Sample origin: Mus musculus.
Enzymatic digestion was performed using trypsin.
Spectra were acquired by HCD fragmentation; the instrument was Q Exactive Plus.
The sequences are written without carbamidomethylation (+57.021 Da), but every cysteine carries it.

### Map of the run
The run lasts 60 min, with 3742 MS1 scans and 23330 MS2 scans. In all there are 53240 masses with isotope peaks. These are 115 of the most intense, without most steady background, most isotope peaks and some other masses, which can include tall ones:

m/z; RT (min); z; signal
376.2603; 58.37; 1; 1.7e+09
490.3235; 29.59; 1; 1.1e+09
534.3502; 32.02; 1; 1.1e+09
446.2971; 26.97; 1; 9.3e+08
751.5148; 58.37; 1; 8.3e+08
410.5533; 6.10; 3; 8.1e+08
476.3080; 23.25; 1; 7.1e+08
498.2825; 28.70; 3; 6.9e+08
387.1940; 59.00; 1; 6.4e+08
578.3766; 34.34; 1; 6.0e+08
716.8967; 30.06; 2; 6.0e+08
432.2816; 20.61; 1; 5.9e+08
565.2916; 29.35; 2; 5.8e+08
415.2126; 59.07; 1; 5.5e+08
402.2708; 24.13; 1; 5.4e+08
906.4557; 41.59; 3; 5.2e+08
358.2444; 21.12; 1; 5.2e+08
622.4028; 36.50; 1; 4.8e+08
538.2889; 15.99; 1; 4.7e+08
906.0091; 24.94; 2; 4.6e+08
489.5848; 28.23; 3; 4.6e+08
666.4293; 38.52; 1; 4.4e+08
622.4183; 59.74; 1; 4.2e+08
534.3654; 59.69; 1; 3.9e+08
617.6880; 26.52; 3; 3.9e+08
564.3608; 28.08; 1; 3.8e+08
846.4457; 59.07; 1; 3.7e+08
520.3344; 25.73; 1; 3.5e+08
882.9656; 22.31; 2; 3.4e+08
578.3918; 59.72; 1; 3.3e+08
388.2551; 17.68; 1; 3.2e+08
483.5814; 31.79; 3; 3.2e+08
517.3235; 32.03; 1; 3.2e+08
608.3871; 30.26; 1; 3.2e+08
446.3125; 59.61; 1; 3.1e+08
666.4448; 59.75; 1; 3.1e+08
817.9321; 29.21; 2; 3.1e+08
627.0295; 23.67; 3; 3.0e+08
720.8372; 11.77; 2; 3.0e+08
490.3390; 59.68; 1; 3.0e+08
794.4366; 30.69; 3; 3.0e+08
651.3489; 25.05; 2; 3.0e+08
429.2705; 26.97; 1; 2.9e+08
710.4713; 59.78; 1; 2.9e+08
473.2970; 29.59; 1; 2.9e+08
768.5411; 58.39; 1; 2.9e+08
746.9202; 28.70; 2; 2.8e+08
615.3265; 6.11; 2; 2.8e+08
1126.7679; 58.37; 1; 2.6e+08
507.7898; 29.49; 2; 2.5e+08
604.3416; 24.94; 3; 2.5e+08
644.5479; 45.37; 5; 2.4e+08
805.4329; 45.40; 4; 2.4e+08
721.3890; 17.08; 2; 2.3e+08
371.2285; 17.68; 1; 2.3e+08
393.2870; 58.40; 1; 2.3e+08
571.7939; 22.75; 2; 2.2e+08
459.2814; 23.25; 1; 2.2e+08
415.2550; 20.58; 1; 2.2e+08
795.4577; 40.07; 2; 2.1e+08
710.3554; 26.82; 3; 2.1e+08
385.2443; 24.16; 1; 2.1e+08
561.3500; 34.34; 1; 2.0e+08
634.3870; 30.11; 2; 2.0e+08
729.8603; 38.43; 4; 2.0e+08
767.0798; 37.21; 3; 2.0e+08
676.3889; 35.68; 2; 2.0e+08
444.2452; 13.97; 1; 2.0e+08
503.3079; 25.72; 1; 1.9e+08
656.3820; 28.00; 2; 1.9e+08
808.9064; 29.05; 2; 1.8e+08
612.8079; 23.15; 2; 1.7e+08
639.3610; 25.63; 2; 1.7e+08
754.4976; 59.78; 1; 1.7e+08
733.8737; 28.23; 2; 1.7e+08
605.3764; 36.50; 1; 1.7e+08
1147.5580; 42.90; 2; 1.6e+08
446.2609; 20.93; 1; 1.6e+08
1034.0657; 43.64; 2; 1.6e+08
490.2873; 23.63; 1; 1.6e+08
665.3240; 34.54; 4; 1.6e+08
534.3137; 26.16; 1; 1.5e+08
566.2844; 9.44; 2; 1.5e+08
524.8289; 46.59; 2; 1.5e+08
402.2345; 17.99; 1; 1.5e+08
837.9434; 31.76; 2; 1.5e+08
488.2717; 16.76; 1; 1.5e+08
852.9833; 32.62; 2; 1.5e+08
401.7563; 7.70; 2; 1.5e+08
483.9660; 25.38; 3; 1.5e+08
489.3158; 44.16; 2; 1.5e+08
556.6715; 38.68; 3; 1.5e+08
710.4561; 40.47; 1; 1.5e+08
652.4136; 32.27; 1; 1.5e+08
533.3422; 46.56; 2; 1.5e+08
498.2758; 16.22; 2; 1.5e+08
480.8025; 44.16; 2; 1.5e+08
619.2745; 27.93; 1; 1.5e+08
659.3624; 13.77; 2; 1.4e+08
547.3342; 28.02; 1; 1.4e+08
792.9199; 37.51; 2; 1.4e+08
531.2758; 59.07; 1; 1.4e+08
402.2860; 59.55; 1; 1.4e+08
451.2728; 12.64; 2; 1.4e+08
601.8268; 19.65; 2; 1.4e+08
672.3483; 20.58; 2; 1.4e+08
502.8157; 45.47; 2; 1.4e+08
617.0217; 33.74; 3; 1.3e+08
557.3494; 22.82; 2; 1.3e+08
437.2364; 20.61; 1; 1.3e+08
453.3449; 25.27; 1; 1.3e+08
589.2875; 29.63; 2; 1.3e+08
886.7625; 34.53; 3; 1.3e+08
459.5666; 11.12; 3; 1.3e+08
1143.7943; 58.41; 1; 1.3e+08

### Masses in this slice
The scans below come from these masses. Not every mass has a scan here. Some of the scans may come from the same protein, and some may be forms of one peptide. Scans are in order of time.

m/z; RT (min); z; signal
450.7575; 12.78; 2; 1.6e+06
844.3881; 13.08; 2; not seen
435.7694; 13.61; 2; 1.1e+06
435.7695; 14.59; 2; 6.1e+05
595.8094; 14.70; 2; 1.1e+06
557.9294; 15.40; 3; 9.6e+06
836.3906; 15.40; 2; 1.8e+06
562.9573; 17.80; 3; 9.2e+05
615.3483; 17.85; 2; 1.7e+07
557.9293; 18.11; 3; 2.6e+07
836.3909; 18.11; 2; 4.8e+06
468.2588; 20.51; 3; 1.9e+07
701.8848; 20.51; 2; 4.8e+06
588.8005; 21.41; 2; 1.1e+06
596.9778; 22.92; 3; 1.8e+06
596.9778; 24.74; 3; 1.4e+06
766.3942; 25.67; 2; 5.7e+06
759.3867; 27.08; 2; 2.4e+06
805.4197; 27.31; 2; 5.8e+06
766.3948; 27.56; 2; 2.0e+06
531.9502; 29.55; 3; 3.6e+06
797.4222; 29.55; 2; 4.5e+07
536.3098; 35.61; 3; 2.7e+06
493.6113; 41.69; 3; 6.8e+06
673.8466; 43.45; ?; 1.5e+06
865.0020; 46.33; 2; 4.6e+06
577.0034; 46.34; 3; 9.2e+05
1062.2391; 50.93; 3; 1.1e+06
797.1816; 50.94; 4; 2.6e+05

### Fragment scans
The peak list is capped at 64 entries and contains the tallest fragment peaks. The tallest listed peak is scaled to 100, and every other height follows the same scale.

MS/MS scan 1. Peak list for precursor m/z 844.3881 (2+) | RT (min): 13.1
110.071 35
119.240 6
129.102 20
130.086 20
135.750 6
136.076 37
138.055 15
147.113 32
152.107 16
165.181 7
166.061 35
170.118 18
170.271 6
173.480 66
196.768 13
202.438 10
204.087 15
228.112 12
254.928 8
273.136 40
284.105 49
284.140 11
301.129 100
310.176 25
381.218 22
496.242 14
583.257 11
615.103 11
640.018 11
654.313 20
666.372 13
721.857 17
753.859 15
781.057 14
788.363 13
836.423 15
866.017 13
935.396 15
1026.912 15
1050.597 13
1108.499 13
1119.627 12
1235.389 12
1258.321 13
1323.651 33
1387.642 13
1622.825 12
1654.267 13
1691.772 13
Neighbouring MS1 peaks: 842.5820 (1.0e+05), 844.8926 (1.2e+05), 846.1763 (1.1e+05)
Best hit: YHDGTK(hib)M(ox)VSADAYK
Assignment confidence: 0.90
Source protein: 2',3'-cyclic-nucleotide 3'-phosphodiesterase (Cnp, P16330)
Annotated peaks:
y1 147.113
y2 310.176
y3 381.218
y4 496.242
y6 654.313
y12 1387.642
b2 301.129
b6 788.363
b7 935.396
y1-18 129.102
y1-17 130.086
y8-64 836.423
y12-64 1323.651
y13-18^2 753.859
a2 273.136
imm(H) 110.071
imm(Y) 136.076

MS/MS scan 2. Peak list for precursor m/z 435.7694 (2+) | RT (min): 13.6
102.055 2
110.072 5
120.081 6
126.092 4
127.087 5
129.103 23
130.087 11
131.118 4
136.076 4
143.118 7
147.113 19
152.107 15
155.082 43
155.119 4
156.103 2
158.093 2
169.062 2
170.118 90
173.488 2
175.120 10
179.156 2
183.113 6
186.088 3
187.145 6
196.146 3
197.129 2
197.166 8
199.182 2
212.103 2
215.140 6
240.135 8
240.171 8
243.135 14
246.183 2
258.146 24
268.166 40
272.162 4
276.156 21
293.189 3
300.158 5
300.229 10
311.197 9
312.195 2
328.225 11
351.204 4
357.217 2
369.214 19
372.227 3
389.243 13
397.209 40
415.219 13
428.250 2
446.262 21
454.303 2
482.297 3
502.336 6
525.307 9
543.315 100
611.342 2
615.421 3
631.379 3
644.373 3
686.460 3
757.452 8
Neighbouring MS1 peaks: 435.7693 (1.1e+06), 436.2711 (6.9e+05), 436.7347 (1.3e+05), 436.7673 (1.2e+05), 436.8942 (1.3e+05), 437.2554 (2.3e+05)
Best hit: LK(hib)PGLEK
Assignment confidence: 0.90
Source protein: 2',3'-cyclic-nucleotide 3'-phosphodiesterase (Cnp, P16330)
Annotated peaks:
y1 147.113
y2 276.156
y3 389.243
y4 446.262
y5 543.315
y5^2 272.162
y6 757.452
b2 328.225
b4 482.297
y1-18 129.103
y1-17 130.087
y2-18 258.146
y4-18 428.250
y5-18 525.307
b2-17 311.197
a2 300.229
a4 454.303
internal PGL 268.166
internal GLE 300.158
internal K(hib)PG 369.214
internal PGLE 397.209
imm(E) 102.055

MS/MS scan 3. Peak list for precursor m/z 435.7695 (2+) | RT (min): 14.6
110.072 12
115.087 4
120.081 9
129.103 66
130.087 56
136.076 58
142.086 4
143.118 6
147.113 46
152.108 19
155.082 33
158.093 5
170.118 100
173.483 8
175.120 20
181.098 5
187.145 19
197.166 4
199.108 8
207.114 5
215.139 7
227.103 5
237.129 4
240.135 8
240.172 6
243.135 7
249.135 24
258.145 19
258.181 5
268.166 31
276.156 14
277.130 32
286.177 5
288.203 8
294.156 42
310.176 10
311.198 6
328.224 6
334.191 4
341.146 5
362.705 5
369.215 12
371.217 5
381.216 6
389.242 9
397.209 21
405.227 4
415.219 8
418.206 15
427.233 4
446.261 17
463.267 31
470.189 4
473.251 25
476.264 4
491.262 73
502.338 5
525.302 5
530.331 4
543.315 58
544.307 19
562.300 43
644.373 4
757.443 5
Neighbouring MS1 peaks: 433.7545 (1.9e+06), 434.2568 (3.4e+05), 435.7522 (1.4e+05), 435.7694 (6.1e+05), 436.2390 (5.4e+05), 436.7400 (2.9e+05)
Same precursor as scan 2. The peaks in common include scan 2's b2, y1, y2, y3, y4, y5 and y6.
Best hit: LK(hib)PGLEK
Assignment confidence: 0.90
Source protein: 2',3'-cyclic-nucleotide 3'-phosphodiesterase (Cnp, P16330)
Annotated peaks:
y1 147.113
y2 276.156
y3 389.242
y4 446.261
y5 543.315
y6 757.443
b2 328.224
y1-18 129.103
y1-17 130.087
y2-18 258.145
y5-18 525.302
b2-17 311.198
internal PGL 268.166
internal K(hib)PG 369.215
internal PGLE 397.209

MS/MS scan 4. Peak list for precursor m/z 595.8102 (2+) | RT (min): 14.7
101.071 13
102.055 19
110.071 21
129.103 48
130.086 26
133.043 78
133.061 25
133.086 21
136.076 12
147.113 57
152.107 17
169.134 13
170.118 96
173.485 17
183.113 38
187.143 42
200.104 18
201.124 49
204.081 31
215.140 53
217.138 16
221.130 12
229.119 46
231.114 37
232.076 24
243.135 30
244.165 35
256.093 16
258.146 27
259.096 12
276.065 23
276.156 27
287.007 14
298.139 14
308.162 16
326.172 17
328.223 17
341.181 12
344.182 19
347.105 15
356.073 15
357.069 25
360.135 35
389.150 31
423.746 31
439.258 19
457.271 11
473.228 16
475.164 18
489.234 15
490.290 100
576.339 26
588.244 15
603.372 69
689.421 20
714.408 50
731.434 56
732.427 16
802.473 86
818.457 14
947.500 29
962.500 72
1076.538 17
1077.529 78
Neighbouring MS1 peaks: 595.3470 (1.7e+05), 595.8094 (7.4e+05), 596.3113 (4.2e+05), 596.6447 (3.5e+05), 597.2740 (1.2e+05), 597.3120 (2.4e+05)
Best hit: LDCAQLK(hib)EK
Assignment confidence: 0.90
Source protein: 2',3'-cyclic-nucleotide 3'-phosphodiesterase (Cnp, P16330)
Annotated peaks:
y1 147.113
y2 276.156
y3 490.290
y4 603.372
y5 731.434
y6 802.473
y7 962.500
y8 1077.529
b2 229.119
b3 389.150
b5 588.244
y1-18 129.103
y1-17 130.086
y2-18 258.146
y5-17 714.408
a2 201.124
internal DCA 347.105
internal CAQ 360.135
internal LK(hib)E-18 439.258
internal LK(hib)E 457.271
internal DCAQ 475.164
imm(Q) 101.071
imm(E) 102.055
imm(C(cam)) 133.043

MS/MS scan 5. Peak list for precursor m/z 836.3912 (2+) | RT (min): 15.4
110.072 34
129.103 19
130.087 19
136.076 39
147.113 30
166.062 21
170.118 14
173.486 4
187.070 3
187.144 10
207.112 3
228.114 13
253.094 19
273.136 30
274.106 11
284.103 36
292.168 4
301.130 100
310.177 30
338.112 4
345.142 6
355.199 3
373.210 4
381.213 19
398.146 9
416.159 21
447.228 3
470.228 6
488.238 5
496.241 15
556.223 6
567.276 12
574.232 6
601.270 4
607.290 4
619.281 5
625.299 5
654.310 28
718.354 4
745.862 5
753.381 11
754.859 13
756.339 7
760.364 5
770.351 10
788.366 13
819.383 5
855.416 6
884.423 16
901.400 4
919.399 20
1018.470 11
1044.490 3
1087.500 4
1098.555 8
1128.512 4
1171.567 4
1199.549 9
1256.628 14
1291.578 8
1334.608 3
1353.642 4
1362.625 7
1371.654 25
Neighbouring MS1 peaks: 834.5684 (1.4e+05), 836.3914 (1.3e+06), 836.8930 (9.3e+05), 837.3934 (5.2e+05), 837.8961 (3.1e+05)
Against scan 1, the neutral mass is about 15.99 Da lighter. Recurring here: scan 1's b2, b6, y1, y2, y3, y4 and y6. Moved by the same mass: scan 1's b7 to 919.399, y12 to 1371.654.
Best hit: YHDGTK(hib)MVSADAYK
Assignment confidence: 0.90
Source protein: 2',3'-cyclic-nucleotide 3'-phosphodiesterase (Cnp, P16330)
Annotated peaks:
y1 147.113
y2 310.177
y3 381.213
y4 496.241
y5 567.276
y6 654.310
y7 753.381
y8 884.423
y9 1098.555
y11 1256.628
y12 1371.654
y13^2 754.859
b2 301.130
b3 416.159
b5 574.232
b6 788.366
b7 919.399
b8 1018.470
b11 1291.578
b12 1362.625
y1-18 129.103
y1-17 130.087
y2-18 292.168
y12-18 1353.642
y13-18^2 745.862
b3-18 398.146
b5-18 556.223
b6-18 770.351
b7-18 901.400
b9-18 1087.500
a2 273.136
a6 760.364
a12 1334.608
internal AD 187.070
internal HD 253.094
internal DGT 274.106
internal SADA 345.142
internal GTK(hib)-18 355.199
internal GTK(hib) 373.210
internal TK(hib)M 447.228
internal DGTK(hib) 488.238
imm(H) 110.072
imm(Y) 136.076

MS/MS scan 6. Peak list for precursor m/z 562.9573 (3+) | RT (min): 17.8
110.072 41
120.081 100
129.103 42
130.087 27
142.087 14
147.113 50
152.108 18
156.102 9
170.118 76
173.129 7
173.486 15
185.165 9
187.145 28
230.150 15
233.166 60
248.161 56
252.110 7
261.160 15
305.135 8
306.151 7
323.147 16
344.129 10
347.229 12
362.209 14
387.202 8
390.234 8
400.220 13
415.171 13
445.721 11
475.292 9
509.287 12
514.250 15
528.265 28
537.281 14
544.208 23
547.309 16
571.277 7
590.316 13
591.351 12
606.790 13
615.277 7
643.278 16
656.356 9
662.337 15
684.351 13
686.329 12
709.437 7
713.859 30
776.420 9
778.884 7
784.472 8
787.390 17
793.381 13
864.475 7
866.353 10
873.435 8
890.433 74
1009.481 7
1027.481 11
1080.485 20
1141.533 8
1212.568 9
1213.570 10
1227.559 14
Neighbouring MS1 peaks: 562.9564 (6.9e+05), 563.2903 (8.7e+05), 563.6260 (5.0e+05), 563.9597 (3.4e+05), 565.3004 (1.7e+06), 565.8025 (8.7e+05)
Best hit: IFK(hib)ANHPMDAEVTK
Assignment confidence: 0.90
Source protein: AP-2 complex subunit alpha-1 (Ap2a1, P17426)
Annotated peaks:
y1 147.113
y2 248.161
y3 347.229
y5 547.309
y6 662.337
y7 793.381
y8 890.433
y8^2 445.721
y9 1027.481
y9^2 514.250
y10 1141.533
y10^2 571.277
y11 1212.568
y11^2 606.790
y12^2 713.859
y13^2 787.390
b2 261.160
b3 475.292
y1-18 129.103
y1-17 130.087
y2-18 230.150
y9-18 1009.481
y13-17^2 778.884
a2 233.166
internal NH 252.110
internal ANH 323.147
internal PMD 344.129
internal FK(hib) 362.209
internal K(hib)AN 400.220
internal K(hib)ANH 537.281
internal PMDAE 544.208
internal PMDAEV 643.278
imm(H) 110.072
imm(F) 120.081
y11+i 1213.570

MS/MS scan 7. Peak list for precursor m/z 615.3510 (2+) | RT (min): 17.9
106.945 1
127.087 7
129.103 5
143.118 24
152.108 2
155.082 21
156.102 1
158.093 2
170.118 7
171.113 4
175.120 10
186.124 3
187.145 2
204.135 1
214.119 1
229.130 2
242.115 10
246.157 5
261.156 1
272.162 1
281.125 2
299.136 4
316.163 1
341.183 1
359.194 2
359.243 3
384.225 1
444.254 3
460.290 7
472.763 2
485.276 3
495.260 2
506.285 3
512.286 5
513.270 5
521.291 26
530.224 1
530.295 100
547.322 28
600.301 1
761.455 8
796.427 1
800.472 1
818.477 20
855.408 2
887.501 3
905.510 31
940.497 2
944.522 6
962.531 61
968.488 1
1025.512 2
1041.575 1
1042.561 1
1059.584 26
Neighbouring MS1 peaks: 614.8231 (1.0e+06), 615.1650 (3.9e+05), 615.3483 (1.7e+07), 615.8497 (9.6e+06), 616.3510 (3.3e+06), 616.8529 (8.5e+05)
Best hit: GLPGSGK(hib)STLAR
Assignment confidence: 0.90
Source protein: 2',3'-cyclic-nucleotide 3'-phosphodiesterase (Cnp, P16330)
Annotated peaks:
y1 175.120
y2 246.157
y3 359.243
y4 460.290
y5 547.322
y6 761.455
y7 818.477
y8 905.510
y9 962.531
y10 1059.584
y10^2 530.295
b2 171.113
y1-17 158.093
y2-17 229.130
y7-18 800.472
y8-18 887.501
y8-18^2 444.254
y9-18 944.522
y9-18^2 472.763
y10-18 1041.575
y10-17 1042.561
y10-18^2 521.291
a2 143.118
internal PG-28 127.087
internal PG 155.082
internal PGS 242.115
internal GK(hib) 272.162
internal PGSG 299.136
internal SGK(hib)-18 341.183
internal SGK(hib) 359.194
internal PGSGK(hib) 513.270
internal PGSGK(hib)S 600.301

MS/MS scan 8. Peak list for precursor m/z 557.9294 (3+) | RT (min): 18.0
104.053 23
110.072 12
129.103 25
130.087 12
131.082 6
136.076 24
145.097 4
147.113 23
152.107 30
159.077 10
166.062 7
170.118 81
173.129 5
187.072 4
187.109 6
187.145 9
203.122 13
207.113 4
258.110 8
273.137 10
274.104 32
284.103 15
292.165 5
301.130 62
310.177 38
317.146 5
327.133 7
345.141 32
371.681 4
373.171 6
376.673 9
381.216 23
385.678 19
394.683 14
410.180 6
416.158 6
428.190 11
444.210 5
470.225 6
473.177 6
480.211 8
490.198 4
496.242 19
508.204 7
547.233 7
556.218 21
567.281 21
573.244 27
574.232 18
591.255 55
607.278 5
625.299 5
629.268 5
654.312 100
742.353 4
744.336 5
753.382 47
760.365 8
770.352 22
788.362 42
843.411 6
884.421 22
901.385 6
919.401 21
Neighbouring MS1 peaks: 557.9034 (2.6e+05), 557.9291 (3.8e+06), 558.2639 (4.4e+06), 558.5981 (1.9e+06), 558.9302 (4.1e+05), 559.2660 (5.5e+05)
The same neutral mass as scan 5, in a different charge state, but 3 min later. The peaks in common include scan 5's y1, y2, y3, y4, y5, y6, y7 and y8.
Best hit: YHDGTK(hib)MVSADAYK
Assignment confidence: 0.90
Source protein: 2',3'-cyclic-nucleotide 3'-phosphodiesterase (Cnp, P16330)
Annotated peaks:
y1 147.113
y2 310.177
y3 381.216
y4 496.242
y5 567.281
y6 654.312
y7 753.382
y8 884.421
b2 301.130
b3 416.158
b4 473.177
b5 574.232
b6 788.362
b6^2 394.683
b7 919.401
y1-18 129.103
y1-17 130.087
y2-18 292.165
b5-18 556.218
b6-18 770.352
b6-18^2 385.678
b7-18 901.385
a2 273.137
a6 760.365
internal GT-28 131.082
internal GT 159.077
internal AD 187.072
internal VS 187.109
internal ADA 258.110
internal DGT 274.104
internal SADA 345.141
internal VSAD 373.171
imm(M) 104.053
imm(H) 110.072
imm(Y) 136.076

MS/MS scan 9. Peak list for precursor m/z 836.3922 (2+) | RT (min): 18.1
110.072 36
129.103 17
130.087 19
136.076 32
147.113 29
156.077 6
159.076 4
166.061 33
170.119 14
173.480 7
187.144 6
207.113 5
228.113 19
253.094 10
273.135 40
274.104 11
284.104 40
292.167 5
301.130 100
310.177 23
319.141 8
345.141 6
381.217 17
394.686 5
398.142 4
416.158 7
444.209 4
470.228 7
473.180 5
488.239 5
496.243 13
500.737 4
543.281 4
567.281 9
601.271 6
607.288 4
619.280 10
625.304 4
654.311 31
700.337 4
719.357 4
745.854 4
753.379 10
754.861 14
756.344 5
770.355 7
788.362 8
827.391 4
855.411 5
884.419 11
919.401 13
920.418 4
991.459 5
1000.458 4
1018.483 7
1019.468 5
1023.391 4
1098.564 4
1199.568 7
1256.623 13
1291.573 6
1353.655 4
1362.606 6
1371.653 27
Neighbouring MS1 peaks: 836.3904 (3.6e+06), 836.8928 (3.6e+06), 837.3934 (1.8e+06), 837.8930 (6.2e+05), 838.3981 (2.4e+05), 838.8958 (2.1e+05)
The same precursor as scan 5, but 3 min later. Recurring here: that scan's y5, y6, y7, y8, y9, y11, y12 and y13^2.
Best hit: YHDGTK(hib)MVSADAYK
Assignment confidence: 0.90
Source protein: 2',3'-cyclic-nucleotide 3'-phosphodiesterase (Cnp, P16330)
Annotated peaks:
y1 147.113
y2 310.177
y3 381.217
y4 496.243
y5 567.281
y6 654.311
y7 753.379
y8 884.419
y9 1098.564
y11 1256.623
y12 1371.653
y13^2 754.861
b2 301.130
b3 416.158
b4 473.180
b6 788.362
b7 919.401
b8 1018.483
b11 1291.573
b12 1362.606
y1-18 129.103
y1-17 130.087
y2-18 292.167
y12-18 1353.655
y13-18^2 745.854
b3-18 398.142
b6-18 770.355
b8-18 1000.458
b8-18^2 500.737
a2 273.135
precursor-18^2 827.391
internal GT 159.076
internal HD 253.094
internal DGT 274.104
internal SADA 345.141
internal DGTK(hib) 488.239
imm(H) 110.072
imm(Y) 136.076

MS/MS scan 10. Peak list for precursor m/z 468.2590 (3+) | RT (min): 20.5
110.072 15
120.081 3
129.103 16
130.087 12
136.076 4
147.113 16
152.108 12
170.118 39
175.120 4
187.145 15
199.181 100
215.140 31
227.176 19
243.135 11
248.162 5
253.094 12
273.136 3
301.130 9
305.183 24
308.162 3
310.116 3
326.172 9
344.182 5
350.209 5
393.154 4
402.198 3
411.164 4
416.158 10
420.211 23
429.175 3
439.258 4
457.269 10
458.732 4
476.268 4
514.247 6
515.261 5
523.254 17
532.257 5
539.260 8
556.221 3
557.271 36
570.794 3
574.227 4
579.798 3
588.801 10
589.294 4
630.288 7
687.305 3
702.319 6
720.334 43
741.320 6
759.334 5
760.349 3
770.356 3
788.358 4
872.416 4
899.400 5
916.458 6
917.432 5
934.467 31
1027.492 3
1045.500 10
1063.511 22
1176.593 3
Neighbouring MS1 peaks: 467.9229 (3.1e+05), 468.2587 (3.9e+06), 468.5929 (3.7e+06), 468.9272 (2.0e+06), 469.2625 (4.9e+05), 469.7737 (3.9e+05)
Best hit: LILEK(hib)YHDGTK
Assignment confidence: 0.90
Source protein: 2',3'-cyclic-nucleotide 3'-phosphodiesterase (Cnp, P16330)
Annotated peaks:
y1 147.113
y2 248.162
y3 305.183
y4 420.211
y5 557.271
y6 720.334
y7 934.467
y8 1063.511
y8^2 532.257
y9 1176.593
y9^2 588.801
b2 227.176
y1-18 129.103
y1-17 130.087
y4-18 402.198
y5-18 539.260
y6-18 702.319
y7-18 916.458
y7-17 917.432
y7-18^2 458.732
y8-18 1045.500
y8-18^2 523.254
y9-18^2 579.798
a2 199.181
internal LE-28 215.140
internal LE 243.135
internal HD 253.094
internal YH-28 273.136
internal YH 301.130
internal HDG 310.116
internal EK(hib)-18 326.172
internal EK(hib) 344.182
internal HDGT 411.164
internal YHD 416.158
internal LEK(hib)-18 439.258
internal LEK(hib) 457.269
internal K(hib)YH 515.261
internal K(hib)YHD 630.288
imm(H) 110.072
imm(Y) 136.076

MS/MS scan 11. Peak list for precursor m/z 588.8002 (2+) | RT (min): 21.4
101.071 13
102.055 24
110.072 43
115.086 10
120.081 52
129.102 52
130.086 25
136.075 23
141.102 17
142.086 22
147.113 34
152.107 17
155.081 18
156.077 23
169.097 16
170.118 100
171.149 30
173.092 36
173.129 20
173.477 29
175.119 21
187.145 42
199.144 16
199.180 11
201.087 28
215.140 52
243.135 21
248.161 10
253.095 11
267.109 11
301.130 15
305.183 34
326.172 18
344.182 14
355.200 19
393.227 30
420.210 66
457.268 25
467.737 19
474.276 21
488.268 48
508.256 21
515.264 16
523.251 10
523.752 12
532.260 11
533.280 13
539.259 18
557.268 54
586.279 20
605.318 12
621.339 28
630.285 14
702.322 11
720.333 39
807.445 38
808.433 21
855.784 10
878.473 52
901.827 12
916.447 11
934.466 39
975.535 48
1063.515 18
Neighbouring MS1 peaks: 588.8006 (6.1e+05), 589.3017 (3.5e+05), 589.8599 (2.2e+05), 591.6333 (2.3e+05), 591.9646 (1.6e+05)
Compared with scan 10, the neutral mass is about 226.17 Da lighter. Recurring here: scan 10's y2, y3, y4, y5, y6, y7, y8 and y8^2.
Best hit: LEK(hib)YHDGTK
Assignment confidence: 0.90
Source protein: 2',3'-cyclic-nucleotide 3'-phosphodiesterase (Cnp, P16330)
Annotated peaks:
y1 147.113
y2 248.161
y3 305.183
y4 420.210
y5 557.268
y6 720.333
y7 934.466
y7^2 467.737
y8 1063.515
y8^2 532.260
b2 243.135
b3 457.268
y1-18 129.102
y1-17 130.086
y5-18 539.259
y6-18 702.322
y7-18 916.447
y8-18^2 523.251
a2 215.140
internal K(hib)YH 515.264
imm(E) 102.055
imm(H) 110.072
imm(Y) 136.075
y8-18^2+i 523.752

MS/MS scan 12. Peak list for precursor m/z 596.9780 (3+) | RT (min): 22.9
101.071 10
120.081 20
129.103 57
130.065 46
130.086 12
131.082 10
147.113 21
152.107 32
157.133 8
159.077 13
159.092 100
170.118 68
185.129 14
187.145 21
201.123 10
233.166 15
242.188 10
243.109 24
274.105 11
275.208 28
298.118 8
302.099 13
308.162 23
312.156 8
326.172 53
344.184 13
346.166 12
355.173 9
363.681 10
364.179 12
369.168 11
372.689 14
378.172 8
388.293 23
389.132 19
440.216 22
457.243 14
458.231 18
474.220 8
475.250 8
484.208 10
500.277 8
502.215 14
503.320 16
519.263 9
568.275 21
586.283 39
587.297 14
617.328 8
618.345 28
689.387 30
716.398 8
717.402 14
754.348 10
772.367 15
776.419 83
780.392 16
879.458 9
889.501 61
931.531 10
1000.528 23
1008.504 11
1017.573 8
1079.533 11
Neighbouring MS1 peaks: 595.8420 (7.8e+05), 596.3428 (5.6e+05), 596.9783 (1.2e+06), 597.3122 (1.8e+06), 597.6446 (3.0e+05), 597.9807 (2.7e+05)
Best hit: EK(hib)NQWQLSADDLKK
Assignment confidence: 0.80
Runners-up: another sequence or form, probability 0.20
Source protein: 2',3'-cyclic-nucleotide 3'-phosphodiesterase (Cnp, P16330), if the peptide is right
Annotated peaks:
y1 147.113
y2 275.208
y3 388.293
y4 503.320
y5 618.345
y6 689.387
y7 776.419
y8 889.501
y9 1017.573
b2 344.184
b3 458.231
b4 586.283
b5 772.367
y1-18 129.103
y1-17 130.086
y9-17 1000.528
y9-18^2 500.277
b2-18 326.172
b3-18 440.216
b4-18 568.275
b5-18 754.348
b5-17^2 378.172
internal SA-28 131.082
internal SA 159.077
internal LS 201.123
internal LK 242.188
internal NQ 243.109
internal SAD 274.105
internal ADD 302.099
internal SADD 389.132
internal K(hib)NQ 457.243
imm(Q) 101.071
imm(W) 159.092

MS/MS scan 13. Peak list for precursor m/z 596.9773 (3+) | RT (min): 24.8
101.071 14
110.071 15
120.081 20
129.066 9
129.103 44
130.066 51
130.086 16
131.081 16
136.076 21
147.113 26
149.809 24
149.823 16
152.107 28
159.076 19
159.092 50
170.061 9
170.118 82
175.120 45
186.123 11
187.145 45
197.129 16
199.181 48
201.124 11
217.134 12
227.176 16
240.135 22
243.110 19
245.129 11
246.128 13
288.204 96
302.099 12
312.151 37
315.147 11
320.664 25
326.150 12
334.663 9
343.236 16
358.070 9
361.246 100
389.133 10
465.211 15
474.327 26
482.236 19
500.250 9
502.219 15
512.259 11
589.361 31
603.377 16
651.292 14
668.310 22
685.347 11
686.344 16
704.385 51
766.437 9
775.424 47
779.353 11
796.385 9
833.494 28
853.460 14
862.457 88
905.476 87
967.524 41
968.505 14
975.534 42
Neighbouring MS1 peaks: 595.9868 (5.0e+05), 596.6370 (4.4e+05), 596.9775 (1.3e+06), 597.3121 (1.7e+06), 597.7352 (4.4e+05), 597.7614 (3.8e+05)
Best hit: EKNQWQLSADDLK(hib)K
Assignment confidence: 0.90
Source protein: 2',3'-cyclic-nucleotide 3'-phosphodiesterase (Cnp, P16330)
Annotated peaks:
y1 147.113
y2 361.246
y3 474.327
y4 589.361
y5 704.385
y6 775.424
y7 862.457
y8 975.534
b4 500.250
y1-18 129.103
y1-17 130.086
y2-18 343.236
b2-18 240.135
b4-18 482.236
b5-18 668.310
b5-18^2 334.663
b6-18 796.385
internal ADD 302.099
internal SADD 389.133
imm(Q) 101.071
imm(W) 159.092

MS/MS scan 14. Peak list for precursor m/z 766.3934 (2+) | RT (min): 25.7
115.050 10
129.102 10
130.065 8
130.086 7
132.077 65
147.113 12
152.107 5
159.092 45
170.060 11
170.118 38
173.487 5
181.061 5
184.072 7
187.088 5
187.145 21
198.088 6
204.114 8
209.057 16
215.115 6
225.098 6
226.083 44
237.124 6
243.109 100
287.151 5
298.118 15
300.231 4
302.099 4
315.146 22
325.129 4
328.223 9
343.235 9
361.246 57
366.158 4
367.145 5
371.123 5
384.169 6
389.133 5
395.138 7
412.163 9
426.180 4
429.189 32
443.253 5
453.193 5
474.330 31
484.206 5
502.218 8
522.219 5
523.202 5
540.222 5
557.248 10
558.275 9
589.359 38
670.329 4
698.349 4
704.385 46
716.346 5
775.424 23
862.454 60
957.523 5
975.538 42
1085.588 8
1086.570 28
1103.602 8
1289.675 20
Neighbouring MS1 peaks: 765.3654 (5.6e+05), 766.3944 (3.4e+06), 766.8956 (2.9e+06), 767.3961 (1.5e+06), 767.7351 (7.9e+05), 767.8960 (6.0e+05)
Compared with scan 13, this peptide measures about 257.14 Da lighter. The peaks in common include scan 13's y1, y2, y3, y4, y5, y6, y7 and y8. Shifted by that mass: scan 13's b4 to 243.109 (b2 here).
Best hit: NQWQLSADDLK(hib)K
Assignment confidence: 0.90
Source protein: 2',3'-cyclic-nucleotide 3'-phosphodiesterase (Cnp, P16330)
Annotated peaks:
y1 147.113
y2 361.246
y3 474.330
y4 589.359
y5 704.385
y6 775.424
y7 862.454
y8 975.538
y9 1103.602
y10 1289.675
b2 243.109
b3 429.189
b4 557.248
b5 670.329
y1-18 129.102
y1-17 130.086
y2-18 343.235
y8-18 957.523
y9-18 1085.588
y9-17 1086.570
b2-18 225.098
b2-17 226.083
b3-17 412.163
b4-17 540.222
a2 215.115
internal QW-28 287.151
internal LK(hib)-28 300.231
internal ADD 302.099
internal QW 315.146
internal LK(hib) 328.223
internal SADD 389.133
internal DLK(hib) 443.253
internal DDLK(hib) 558.275
imm(W) 159.092

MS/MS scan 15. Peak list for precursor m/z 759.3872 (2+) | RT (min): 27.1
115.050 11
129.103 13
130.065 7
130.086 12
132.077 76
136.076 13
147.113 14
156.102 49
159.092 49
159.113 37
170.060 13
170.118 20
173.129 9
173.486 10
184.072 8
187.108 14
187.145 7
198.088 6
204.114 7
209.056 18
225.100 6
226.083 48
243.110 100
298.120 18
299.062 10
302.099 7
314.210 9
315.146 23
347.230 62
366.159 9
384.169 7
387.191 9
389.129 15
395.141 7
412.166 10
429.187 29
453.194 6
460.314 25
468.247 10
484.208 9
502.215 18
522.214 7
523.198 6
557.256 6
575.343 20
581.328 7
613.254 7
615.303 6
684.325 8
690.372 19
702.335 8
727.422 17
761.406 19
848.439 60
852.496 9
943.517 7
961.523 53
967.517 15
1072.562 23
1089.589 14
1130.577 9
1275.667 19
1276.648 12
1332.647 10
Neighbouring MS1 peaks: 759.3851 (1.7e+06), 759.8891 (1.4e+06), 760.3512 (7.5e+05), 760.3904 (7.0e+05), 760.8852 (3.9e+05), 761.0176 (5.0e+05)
Compared with scan 14, this peptide measures about 14.01 Da lighter. The peaks in common include scan 14's b2, b3 and y1. Moved by the same mass: scan 14's y2 to 347.230, y3 to 460.314, y4 to 575.343, y5 to 690.372, y6 to 761.406.
Best hit: NQWQLSADDLK(lac)K
Assignment confidence: 0.90
Source protein: 2',3'-cyclic-nucleotide 3'-phosphodiesterase (Cnp, P16330)
Annotated peaks:
y1 147.113
y2 347.230
y3 460.314
y4 575.343
y5 690.372
y6 761.406
y7 848.439
y8 961.523
y9 1089.589
y10 1275.667
b2 243.110
b3 429.187
y1-18 129.103
y1-17 130.086
y8-18 943.517
y9-17 1072.562
b2-18 225.100
b2-17 226.083
b3-17 412.166
internal ADD 302.099
internal LK(lac) 314.210
internal QW 315.146
internal LSAD 387.191
internal SADD 389.129
imm(W) 159.092

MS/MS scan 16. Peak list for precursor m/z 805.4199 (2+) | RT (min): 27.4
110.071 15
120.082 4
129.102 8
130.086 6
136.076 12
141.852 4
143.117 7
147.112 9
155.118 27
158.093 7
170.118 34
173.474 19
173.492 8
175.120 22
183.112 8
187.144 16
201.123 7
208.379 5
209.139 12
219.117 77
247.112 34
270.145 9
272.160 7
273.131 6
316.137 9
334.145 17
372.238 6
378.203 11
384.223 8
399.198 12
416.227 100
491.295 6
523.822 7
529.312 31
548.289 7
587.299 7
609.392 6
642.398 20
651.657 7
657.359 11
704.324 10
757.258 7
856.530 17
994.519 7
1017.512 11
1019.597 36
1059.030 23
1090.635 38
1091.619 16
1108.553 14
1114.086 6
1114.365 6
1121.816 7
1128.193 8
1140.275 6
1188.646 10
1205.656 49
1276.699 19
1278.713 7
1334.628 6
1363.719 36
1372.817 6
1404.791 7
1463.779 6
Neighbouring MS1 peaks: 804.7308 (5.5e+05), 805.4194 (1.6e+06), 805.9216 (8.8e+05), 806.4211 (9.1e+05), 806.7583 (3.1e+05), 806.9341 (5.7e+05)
Best hit: M(ox)VSADAYK(hib)IIPGSR
Assignment confidence: 0.90
Source protein: 2',3'-cyclic-nucleotide 3'-phosphodiesterase (Cnp, P16330)
Annotated peaks:
y1 175.120
y4 416.227
y5 529.312
y6 642.398
y7 856.530
y8 1019.597
y9 1090.635
y10 1205.656
y11 1276.699
y12 1363.719
b2 247.112
b3 334.145
y1-17 158.093
y4-17 399.198
y10-17 1188.646
b2-64 183.112
b3-64 270.145
b3-18 316.137
a2 219.117
internal YK(hib) 378.203
imm(Y) 136.076

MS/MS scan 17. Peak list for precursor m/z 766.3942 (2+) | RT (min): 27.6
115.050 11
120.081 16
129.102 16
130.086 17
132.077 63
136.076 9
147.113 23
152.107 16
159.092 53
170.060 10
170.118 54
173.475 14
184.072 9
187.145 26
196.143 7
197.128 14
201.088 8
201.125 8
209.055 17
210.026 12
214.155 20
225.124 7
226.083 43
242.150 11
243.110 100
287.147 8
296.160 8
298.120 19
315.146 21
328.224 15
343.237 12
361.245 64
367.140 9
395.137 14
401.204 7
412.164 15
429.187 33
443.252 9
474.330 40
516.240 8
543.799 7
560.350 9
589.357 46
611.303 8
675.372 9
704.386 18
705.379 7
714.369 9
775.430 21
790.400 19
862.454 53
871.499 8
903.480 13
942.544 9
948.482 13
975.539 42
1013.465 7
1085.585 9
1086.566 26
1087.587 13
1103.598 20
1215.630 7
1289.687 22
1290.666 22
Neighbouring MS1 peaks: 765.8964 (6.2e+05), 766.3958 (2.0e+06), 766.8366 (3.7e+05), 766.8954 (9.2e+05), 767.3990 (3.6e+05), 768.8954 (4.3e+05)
Same precursor as scan 14, but 2 min later. The peaks in common include scan 14's y2, y3, y4, y5, y7, y8, y9 and y10.
Best hit: NQWQLSADDLK(hib)K
Assignment confidence: 0.90
Source protein: 2',3'-cyclic-nucleotide 3'-phosphodiesterase (Cnp, P16330)
Annotated peaks:
y1 147.113
y2 361.245
y3 474.330
y4 589.357
y5 704.386
y7 862.454
y8 975.539
y9 1103.598
y10 1289.687
b2 243.110
b3 429.187
y1-18 129.102
y1-17 130.086
y2-18 343.237
y9-18 1085.585
y9-17 1086.566
b2-17 226.083
b3-17 412.164
internal LS 201.125
internal QL-28 214.155
internal QL 242.150
internal QW 315.146
internal LK(hib) 328.224
internal DLK(hib) 443.252
imm(W) 159.092

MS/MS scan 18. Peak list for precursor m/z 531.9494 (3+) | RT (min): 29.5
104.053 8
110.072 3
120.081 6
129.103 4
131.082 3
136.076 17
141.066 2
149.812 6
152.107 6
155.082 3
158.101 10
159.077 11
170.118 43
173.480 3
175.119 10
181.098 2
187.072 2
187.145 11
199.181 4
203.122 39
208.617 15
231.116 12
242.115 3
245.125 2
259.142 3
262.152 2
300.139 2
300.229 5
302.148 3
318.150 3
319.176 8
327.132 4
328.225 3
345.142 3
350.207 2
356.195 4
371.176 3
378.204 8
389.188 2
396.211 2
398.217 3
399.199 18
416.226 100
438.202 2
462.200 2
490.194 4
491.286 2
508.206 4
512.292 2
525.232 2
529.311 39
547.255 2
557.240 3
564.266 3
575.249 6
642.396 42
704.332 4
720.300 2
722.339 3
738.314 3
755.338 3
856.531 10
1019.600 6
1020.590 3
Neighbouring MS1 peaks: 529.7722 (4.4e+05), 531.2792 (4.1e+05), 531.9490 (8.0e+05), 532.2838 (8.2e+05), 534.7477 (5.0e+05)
Compared with scan 16, this peptide measures about 16.00 Da lighter. Shared peaks include scan 16's y1, y4, y5, y6, y7 and y8. Shifted by that mass: that scan's b2 to 231.116, b3 to 318.150.
Best hit: MVSADAYK(hib)IIPGSR
Assignment confidence: 0.90
Source protein: 2',3'-cyclic-nucleotide 3'-phosphodiesterase (Cnp, P16330)
Annotated peaks:
y1 175.119
y2 262.152
y3 319.176
y4 416.226
y4^2 208.617
y5 529.311
y6 642.396
y7 856.531
y8 1019.600
b2 231.116
b3 318.150
b4 389.188
b6 575.249
b7 738.314
y2-17 245.125
y3-17 302.148
y4-18 398.217
y4-17 399.199
y5-17 512.292
b3-18 300.139
b4-18 371.176
b6-18 557.240
b7-18 720.300
a2 203.122
a6 547.255
internal SA-28 131.082
internal SA-18 141.066
internal PG 155.082
internal SA 159.077
internal AD 187.072
internal PGS 242.115
internal K(hib)I-28 300.229
internal K(hib)I 328.225
internal SADA 345.142
internal YK(hib)-28 350.207
internal YK(hib) 378.204
internal YK(hib)I 491.286
internal DAYK(hib) 564.266
imm(M) 104.053
imm(Y) 136.076

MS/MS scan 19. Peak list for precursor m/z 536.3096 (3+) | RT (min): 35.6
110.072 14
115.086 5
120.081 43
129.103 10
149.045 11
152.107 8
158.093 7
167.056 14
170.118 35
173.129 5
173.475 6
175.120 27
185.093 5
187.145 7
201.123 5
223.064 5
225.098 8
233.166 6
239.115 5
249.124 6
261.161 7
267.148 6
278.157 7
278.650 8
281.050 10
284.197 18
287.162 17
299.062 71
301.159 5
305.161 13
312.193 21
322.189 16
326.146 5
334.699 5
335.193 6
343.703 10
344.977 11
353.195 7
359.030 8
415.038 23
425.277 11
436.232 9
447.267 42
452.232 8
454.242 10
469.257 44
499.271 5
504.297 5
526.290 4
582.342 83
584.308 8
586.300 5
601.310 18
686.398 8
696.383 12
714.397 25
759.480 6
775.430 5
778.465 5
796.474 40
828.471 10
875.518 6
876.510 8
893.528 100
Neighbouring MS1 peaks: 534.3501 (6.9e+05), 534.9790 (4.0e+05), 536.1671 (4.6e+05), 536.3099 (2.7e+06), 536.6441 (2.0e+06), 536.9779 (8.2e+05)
Best hit: KSHTFLPK(hib)LFFR
Assignment confidence: 0.90
Source protein: 2',3'-cyclic-nucleotide 3'-phosphodiesterase (Cnp, P16330)
Annotated peaks:
y1 175.120
y2 322.189
y3 469.257
y4 582.342
y5 796.474
y6 893.528
y6^2 447.267
b3 353.195
b4 454.242
b5 601.310
b5^2 301.159
b6 714.397
y1-17 158.093
y2-17 305.161
y3-17 452.232
b4-18 436.232
a6 686.398
internal SH 225.098
internal FL-28 233.166
internal HT 239.115
internal TF 249.124
internal FL 261.161
internal PK(hib)-28 284.197
internal PK(hib) 312.193
internal SHT 326.146
internal LPK(hib) 425.277
internal HTFL 499.271
imm(H) 110.072
imm(F) 120.081

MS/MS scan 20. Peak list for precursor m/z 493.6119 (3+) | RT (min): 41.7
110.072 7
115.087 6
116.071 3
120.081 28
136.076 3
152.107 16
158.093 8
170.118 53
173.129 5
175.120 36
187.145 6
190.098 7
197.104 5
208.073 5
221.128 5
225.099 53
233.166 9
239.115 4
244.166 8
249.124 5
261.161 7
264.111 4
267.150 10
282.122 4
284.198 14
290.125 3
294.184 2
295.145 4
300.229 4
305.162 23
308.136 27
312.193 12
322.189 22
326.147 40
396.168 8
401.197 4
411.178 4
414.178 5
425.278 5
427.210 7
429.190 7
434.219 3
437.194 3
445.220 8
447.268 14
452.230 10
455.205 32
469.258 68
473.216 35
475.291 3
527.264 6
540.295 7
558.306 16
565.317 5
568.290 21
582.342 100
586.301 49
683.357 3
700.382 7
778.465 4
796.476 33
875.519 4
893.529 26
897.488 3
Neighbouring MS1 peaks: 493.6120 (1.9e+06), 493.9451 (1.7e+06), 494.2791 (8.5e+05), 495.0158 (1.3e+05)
Compared with scan 19, this peptide measures about 128.09 Da lighter. Shared peaks include scan 19's y1, y2, y3, y4, y5, y6 and y6^2. Shifted by that mass: scan 19's b3 to 225.099 (b2 here), b4 to 326.147 (b3 here), b5 to 473.216 (b4 here), b6 to 586.301 (b5 here).
Best hit: SHTFLPK(hib)LFFR
Assignment confidence: 0.90
Source protein: 2',3'-cyclic-nucleotide 3'-phosphodiesterase (Cnp, P16330)
Annotated peaks:
y1 175.120
y2 322.189
y3 469.258
y4 582.342
y5 796.476
y6 893.529
y6^2 447.268
b2 225.099
b3 326.147
b4 473.216
b5 586.301
b6 683.357
b7 897.488
y1-17 158.093
y2-17 305.162
y3-17 452.230
y4-17 565.317
b3-18 308.136
b4-18 455.205
b5-18 568.290
a2 197.104
a4 445.220
a5 558.306
internal TF-28 221.128
internal FL-28 233.166
internal HT 239.115
internal TF 249.124
internal FL 261.161
internal FF-28 267.150
internal PK(hib)-28 284.198
internal FF 295.145
internal PK(hib) 312.193
internal LPK(hib) 425.278
internal K(hib)LF 475.291
imm(H) 110.072
imm(F) 120.081

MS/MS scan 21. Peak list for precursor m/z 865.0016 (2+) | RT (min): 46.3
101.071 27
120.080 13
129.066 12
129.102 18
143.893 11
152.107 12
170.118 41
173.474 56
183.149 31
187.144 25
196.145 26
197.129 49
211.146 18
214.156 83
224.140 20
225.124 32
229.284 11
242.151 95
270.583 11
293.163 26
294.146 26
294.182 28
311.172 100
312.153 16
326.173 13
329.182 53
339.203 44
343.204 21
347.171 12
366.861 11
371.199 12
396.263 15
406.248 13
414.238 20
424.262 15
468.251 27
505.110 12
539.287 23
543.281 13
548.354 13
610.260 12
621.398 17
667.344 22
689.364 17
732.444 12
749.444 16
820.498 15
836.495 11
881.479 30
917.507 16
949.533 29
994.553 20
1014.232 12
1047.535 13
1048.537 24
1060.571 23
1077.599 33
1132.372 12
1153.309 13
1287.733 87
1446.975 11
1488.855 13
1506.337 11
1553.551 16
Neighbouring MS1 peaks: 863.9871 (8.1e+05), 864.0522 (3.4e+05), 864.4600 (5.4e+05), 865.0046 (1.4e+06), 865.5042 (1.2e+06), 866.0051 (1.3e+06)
Best hit: QLSLPLQEAQK(hib)IFK
Assignment confidence: 0.90
Source protein: AP-2 complex subunit alpha-1 (Ap2a1, P17426)
Annotated peaks:
y2 294.182
y4 621.398
y6 820.498
y7 949.533
y8 1077.599
y10 1287.733
b2 242.151
b3 329.182
y1-18 129.102
y8-17 1060.571
b2-18 224.140
b2-17 225.124
b3-18 311.172
b3-17 312.153
a1 101.071
a2 214.156
internal LP-28 183.149
internal LP 211.146
internal PLQ 339.203
internal AQK(hib) 414.238
internal PLQEA 539.287
internal EAQK(hib) 543.281
internal PLQEAQ 667.344
imm(F) 120.080

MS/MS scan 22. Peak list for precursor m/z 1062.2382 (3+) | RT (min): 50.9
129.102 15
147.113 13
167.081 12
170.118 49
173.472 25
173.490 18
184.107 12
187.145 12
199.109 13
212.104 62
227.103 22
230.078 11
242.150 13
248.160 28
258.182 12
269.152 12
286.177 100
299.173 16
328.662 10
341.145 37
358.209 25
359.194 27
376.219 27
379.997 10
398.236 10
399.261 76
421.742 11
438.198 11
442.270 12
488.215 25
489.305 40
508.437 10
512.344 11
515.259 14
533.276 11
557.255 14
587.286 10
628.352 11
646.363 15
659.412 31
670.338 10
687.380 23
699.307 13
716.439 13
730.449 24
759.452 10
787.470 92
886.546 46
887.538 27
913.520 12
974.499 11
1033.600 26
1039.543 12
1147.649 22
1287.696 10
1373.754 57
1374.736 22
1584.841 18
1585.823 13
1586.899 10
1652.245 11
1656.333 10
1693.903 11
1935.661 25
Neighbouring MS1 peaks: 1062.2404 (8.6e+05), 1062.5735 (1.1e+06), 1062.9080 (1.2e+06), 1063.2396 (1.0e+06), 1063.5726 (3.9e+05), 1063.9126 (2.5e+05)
Best hit: AK(hib)LLGFGSALLDNVDPNPENFVGAGIIQTK
Assignment confidence: 0.90
Source protein: AP-2 complex subunit alpha-1 (Ap2a1, P17426)
Annotated peaks:
y1 147.113
y2 248.160
y3 376.219
y4 489.305
y6 659.412
y7 730.449
y8 787.470
y9 886.546
y10 1033.600
y11 1147.649
y13 1373.754
y13^2 687.380
y15 1584.841
b2 286.177
b3 399.261
b4 512.344
b6 716.439
y1-18 129.102
y3-18 358.209
y3-17 359.194
b2-17 269.152
b8-18^2 421.742
b9-18 913.520
b12-17^2 628.352
a2 258.182
internal PN-28 184.107
internal PE-28 199.109
internal PN 212.104
internal PE 227.103
internal DN 230.078
internal IQ 242.150
internal GAGI 299.173
internal NPE 341.145
internal PNPE 438.198
internal PENF 488.215
internal PENFV 587.286
internal PNPENF 699.307

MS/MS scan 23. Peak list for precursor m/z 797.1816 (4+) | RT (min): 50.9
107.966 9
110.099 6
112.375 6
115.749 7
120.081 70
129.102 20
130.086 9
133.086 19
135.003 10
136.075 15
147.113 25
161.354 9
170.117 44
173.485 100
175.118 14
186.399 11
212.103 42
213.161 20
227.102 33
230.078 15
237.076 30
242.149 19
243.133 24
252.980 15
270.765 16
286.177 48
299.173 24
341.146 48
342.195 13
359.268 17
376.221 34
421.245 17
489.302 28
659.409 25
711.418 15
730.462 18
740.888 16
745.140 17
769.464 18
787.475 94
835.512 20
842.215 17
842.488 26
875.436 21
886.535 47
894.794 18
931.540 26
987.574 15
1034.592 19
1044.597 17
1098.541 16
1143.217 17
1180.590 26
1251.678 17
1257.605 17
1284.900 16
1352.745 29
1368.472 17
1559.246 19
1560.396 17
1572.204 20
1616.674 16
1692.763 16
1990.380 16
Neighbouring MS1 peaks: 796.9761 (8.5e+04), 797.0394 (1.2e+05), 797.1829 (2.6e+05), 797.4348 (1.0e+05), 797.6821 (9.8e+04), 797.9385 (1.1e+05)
Best hit: AK(hib)LLGFGSALLDNVDPNPENFVGAGIIQTK selected as M+1
Assignment confidence: 0.40
Runners-up: another sequence or form, probability 0.60
Source protein: AP-2 complex subunit alpha-1 (Ap2a1, P17426), if the peptide is right
Annotated peaks:
y1 147.113
y3 376.221
y4 489.302
y6 659.409
y8 787.475
y9 886.535
b2 286.177
b9 931.540
b10 1044.597
y1-18 129.102
y1-17 130.086
y8-18 769.464
b8-18 842.488
internal AGI 242.149
internal GAGI 299.173
internal NPE 341.146
imm(F) 120.081

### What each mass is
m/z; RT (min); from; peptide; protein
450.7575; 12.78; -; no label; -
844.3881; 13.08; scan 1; YHDGTK(hib)M(ox)VSADAYK; Cnp
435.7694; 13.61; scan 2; LK(hib)PGLEK; Cnp
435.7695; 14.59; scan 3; LK(hib)PGLEK; Cnp
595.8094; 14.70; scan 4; LDCAQLK(hib)EK; Cnp
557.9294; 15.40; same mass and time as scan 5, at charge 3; YHDGTK(hib)MVSADAYK; Cnp
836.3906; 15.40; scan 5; YHDGTK(hib)MVSADAYK; Cnp
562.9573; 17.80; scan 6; IFK(hib)ANHPMDAEVTK; Ap2a1
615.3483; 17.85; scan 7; GLPGSGK(hib)STLAR; Cnp
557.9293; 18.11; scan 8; YHDGTK(hib)MVSADAYK; Cnp
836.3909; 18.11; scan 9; YHDGTK(hib)MVSADAYK; Cnp
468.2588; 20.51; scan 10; LILEK(hib)YHDGTK; Cnp
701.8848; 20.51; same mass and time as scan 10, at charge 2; LILEK(hib)YHDGTK; Cnp
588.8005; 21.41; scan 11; LEK(hib)YHDGTK; Cnp
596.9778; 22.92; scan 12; EK(hib)NQWQLSADDLKK (uncertain); Cnp, if the peptide is right
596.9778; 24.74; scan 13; EKNQWQLSADDLK(hib)K; Cnp
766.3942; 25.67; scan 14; NQWQLSADDLK(hib)K; Cnp
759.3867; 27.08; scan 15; NQWQLSADDLK(lac)K; Cnp
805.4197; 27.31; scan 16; M(ox)VSADAYK(hib)IIPGSR; Cnp
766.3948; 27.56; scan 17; NQWQLSADDLK(hib)K; Cnp
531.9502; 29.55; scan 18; MVSADAYK(hib)IIPGSR; Cnp
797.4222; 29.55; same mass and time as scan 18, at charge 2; MVSADAYK(hib)IIPGSR; Cnp
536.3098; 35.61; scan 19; KSHTFLPK(hib)LFFR; Cnp
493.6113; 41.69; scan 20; SHTFLPK(hib)LFFR; Cnp
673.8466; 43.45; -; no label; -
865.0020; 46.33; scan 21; QLSLPLQEAQK(hib)IFK; Ap2a1
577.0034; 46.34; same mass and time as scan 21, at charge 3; QLSLPLQEAQK(hib)IFK; Ap2a1
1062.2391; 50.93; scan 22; AK(hib)LLGFGSALLDNVDPNPENFVGAGIIQTK; Ap2a1
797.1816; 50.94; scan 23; AK(hib)LLGFGSALLDNVDPNPENFVGAGIIQTK selected as M+1 (only a guess); Ap2a1, if the peptide is right

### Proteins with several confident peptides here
- Scans 1, 2, 3, 4, 5, 7, 8, 9, 10, 11, 13, 14, 15, 16, 17, 18, 19 and 20: 11 peptides of 2',3'-cyclic-nucleotide 3'-phosphodiesterase (Cnp, P16330). These scans cover residues 8-19, 57-93 and 155-182 of its 420 residues. Scan 12 may belong here too.
- Scans 6, 21 and 22: 3 peptides of AP-2 complex subunit alpha-1 (Ap2a1, P17426). These scans cover residues 881-935 of its 977 residues. Scan 23 may belong here too.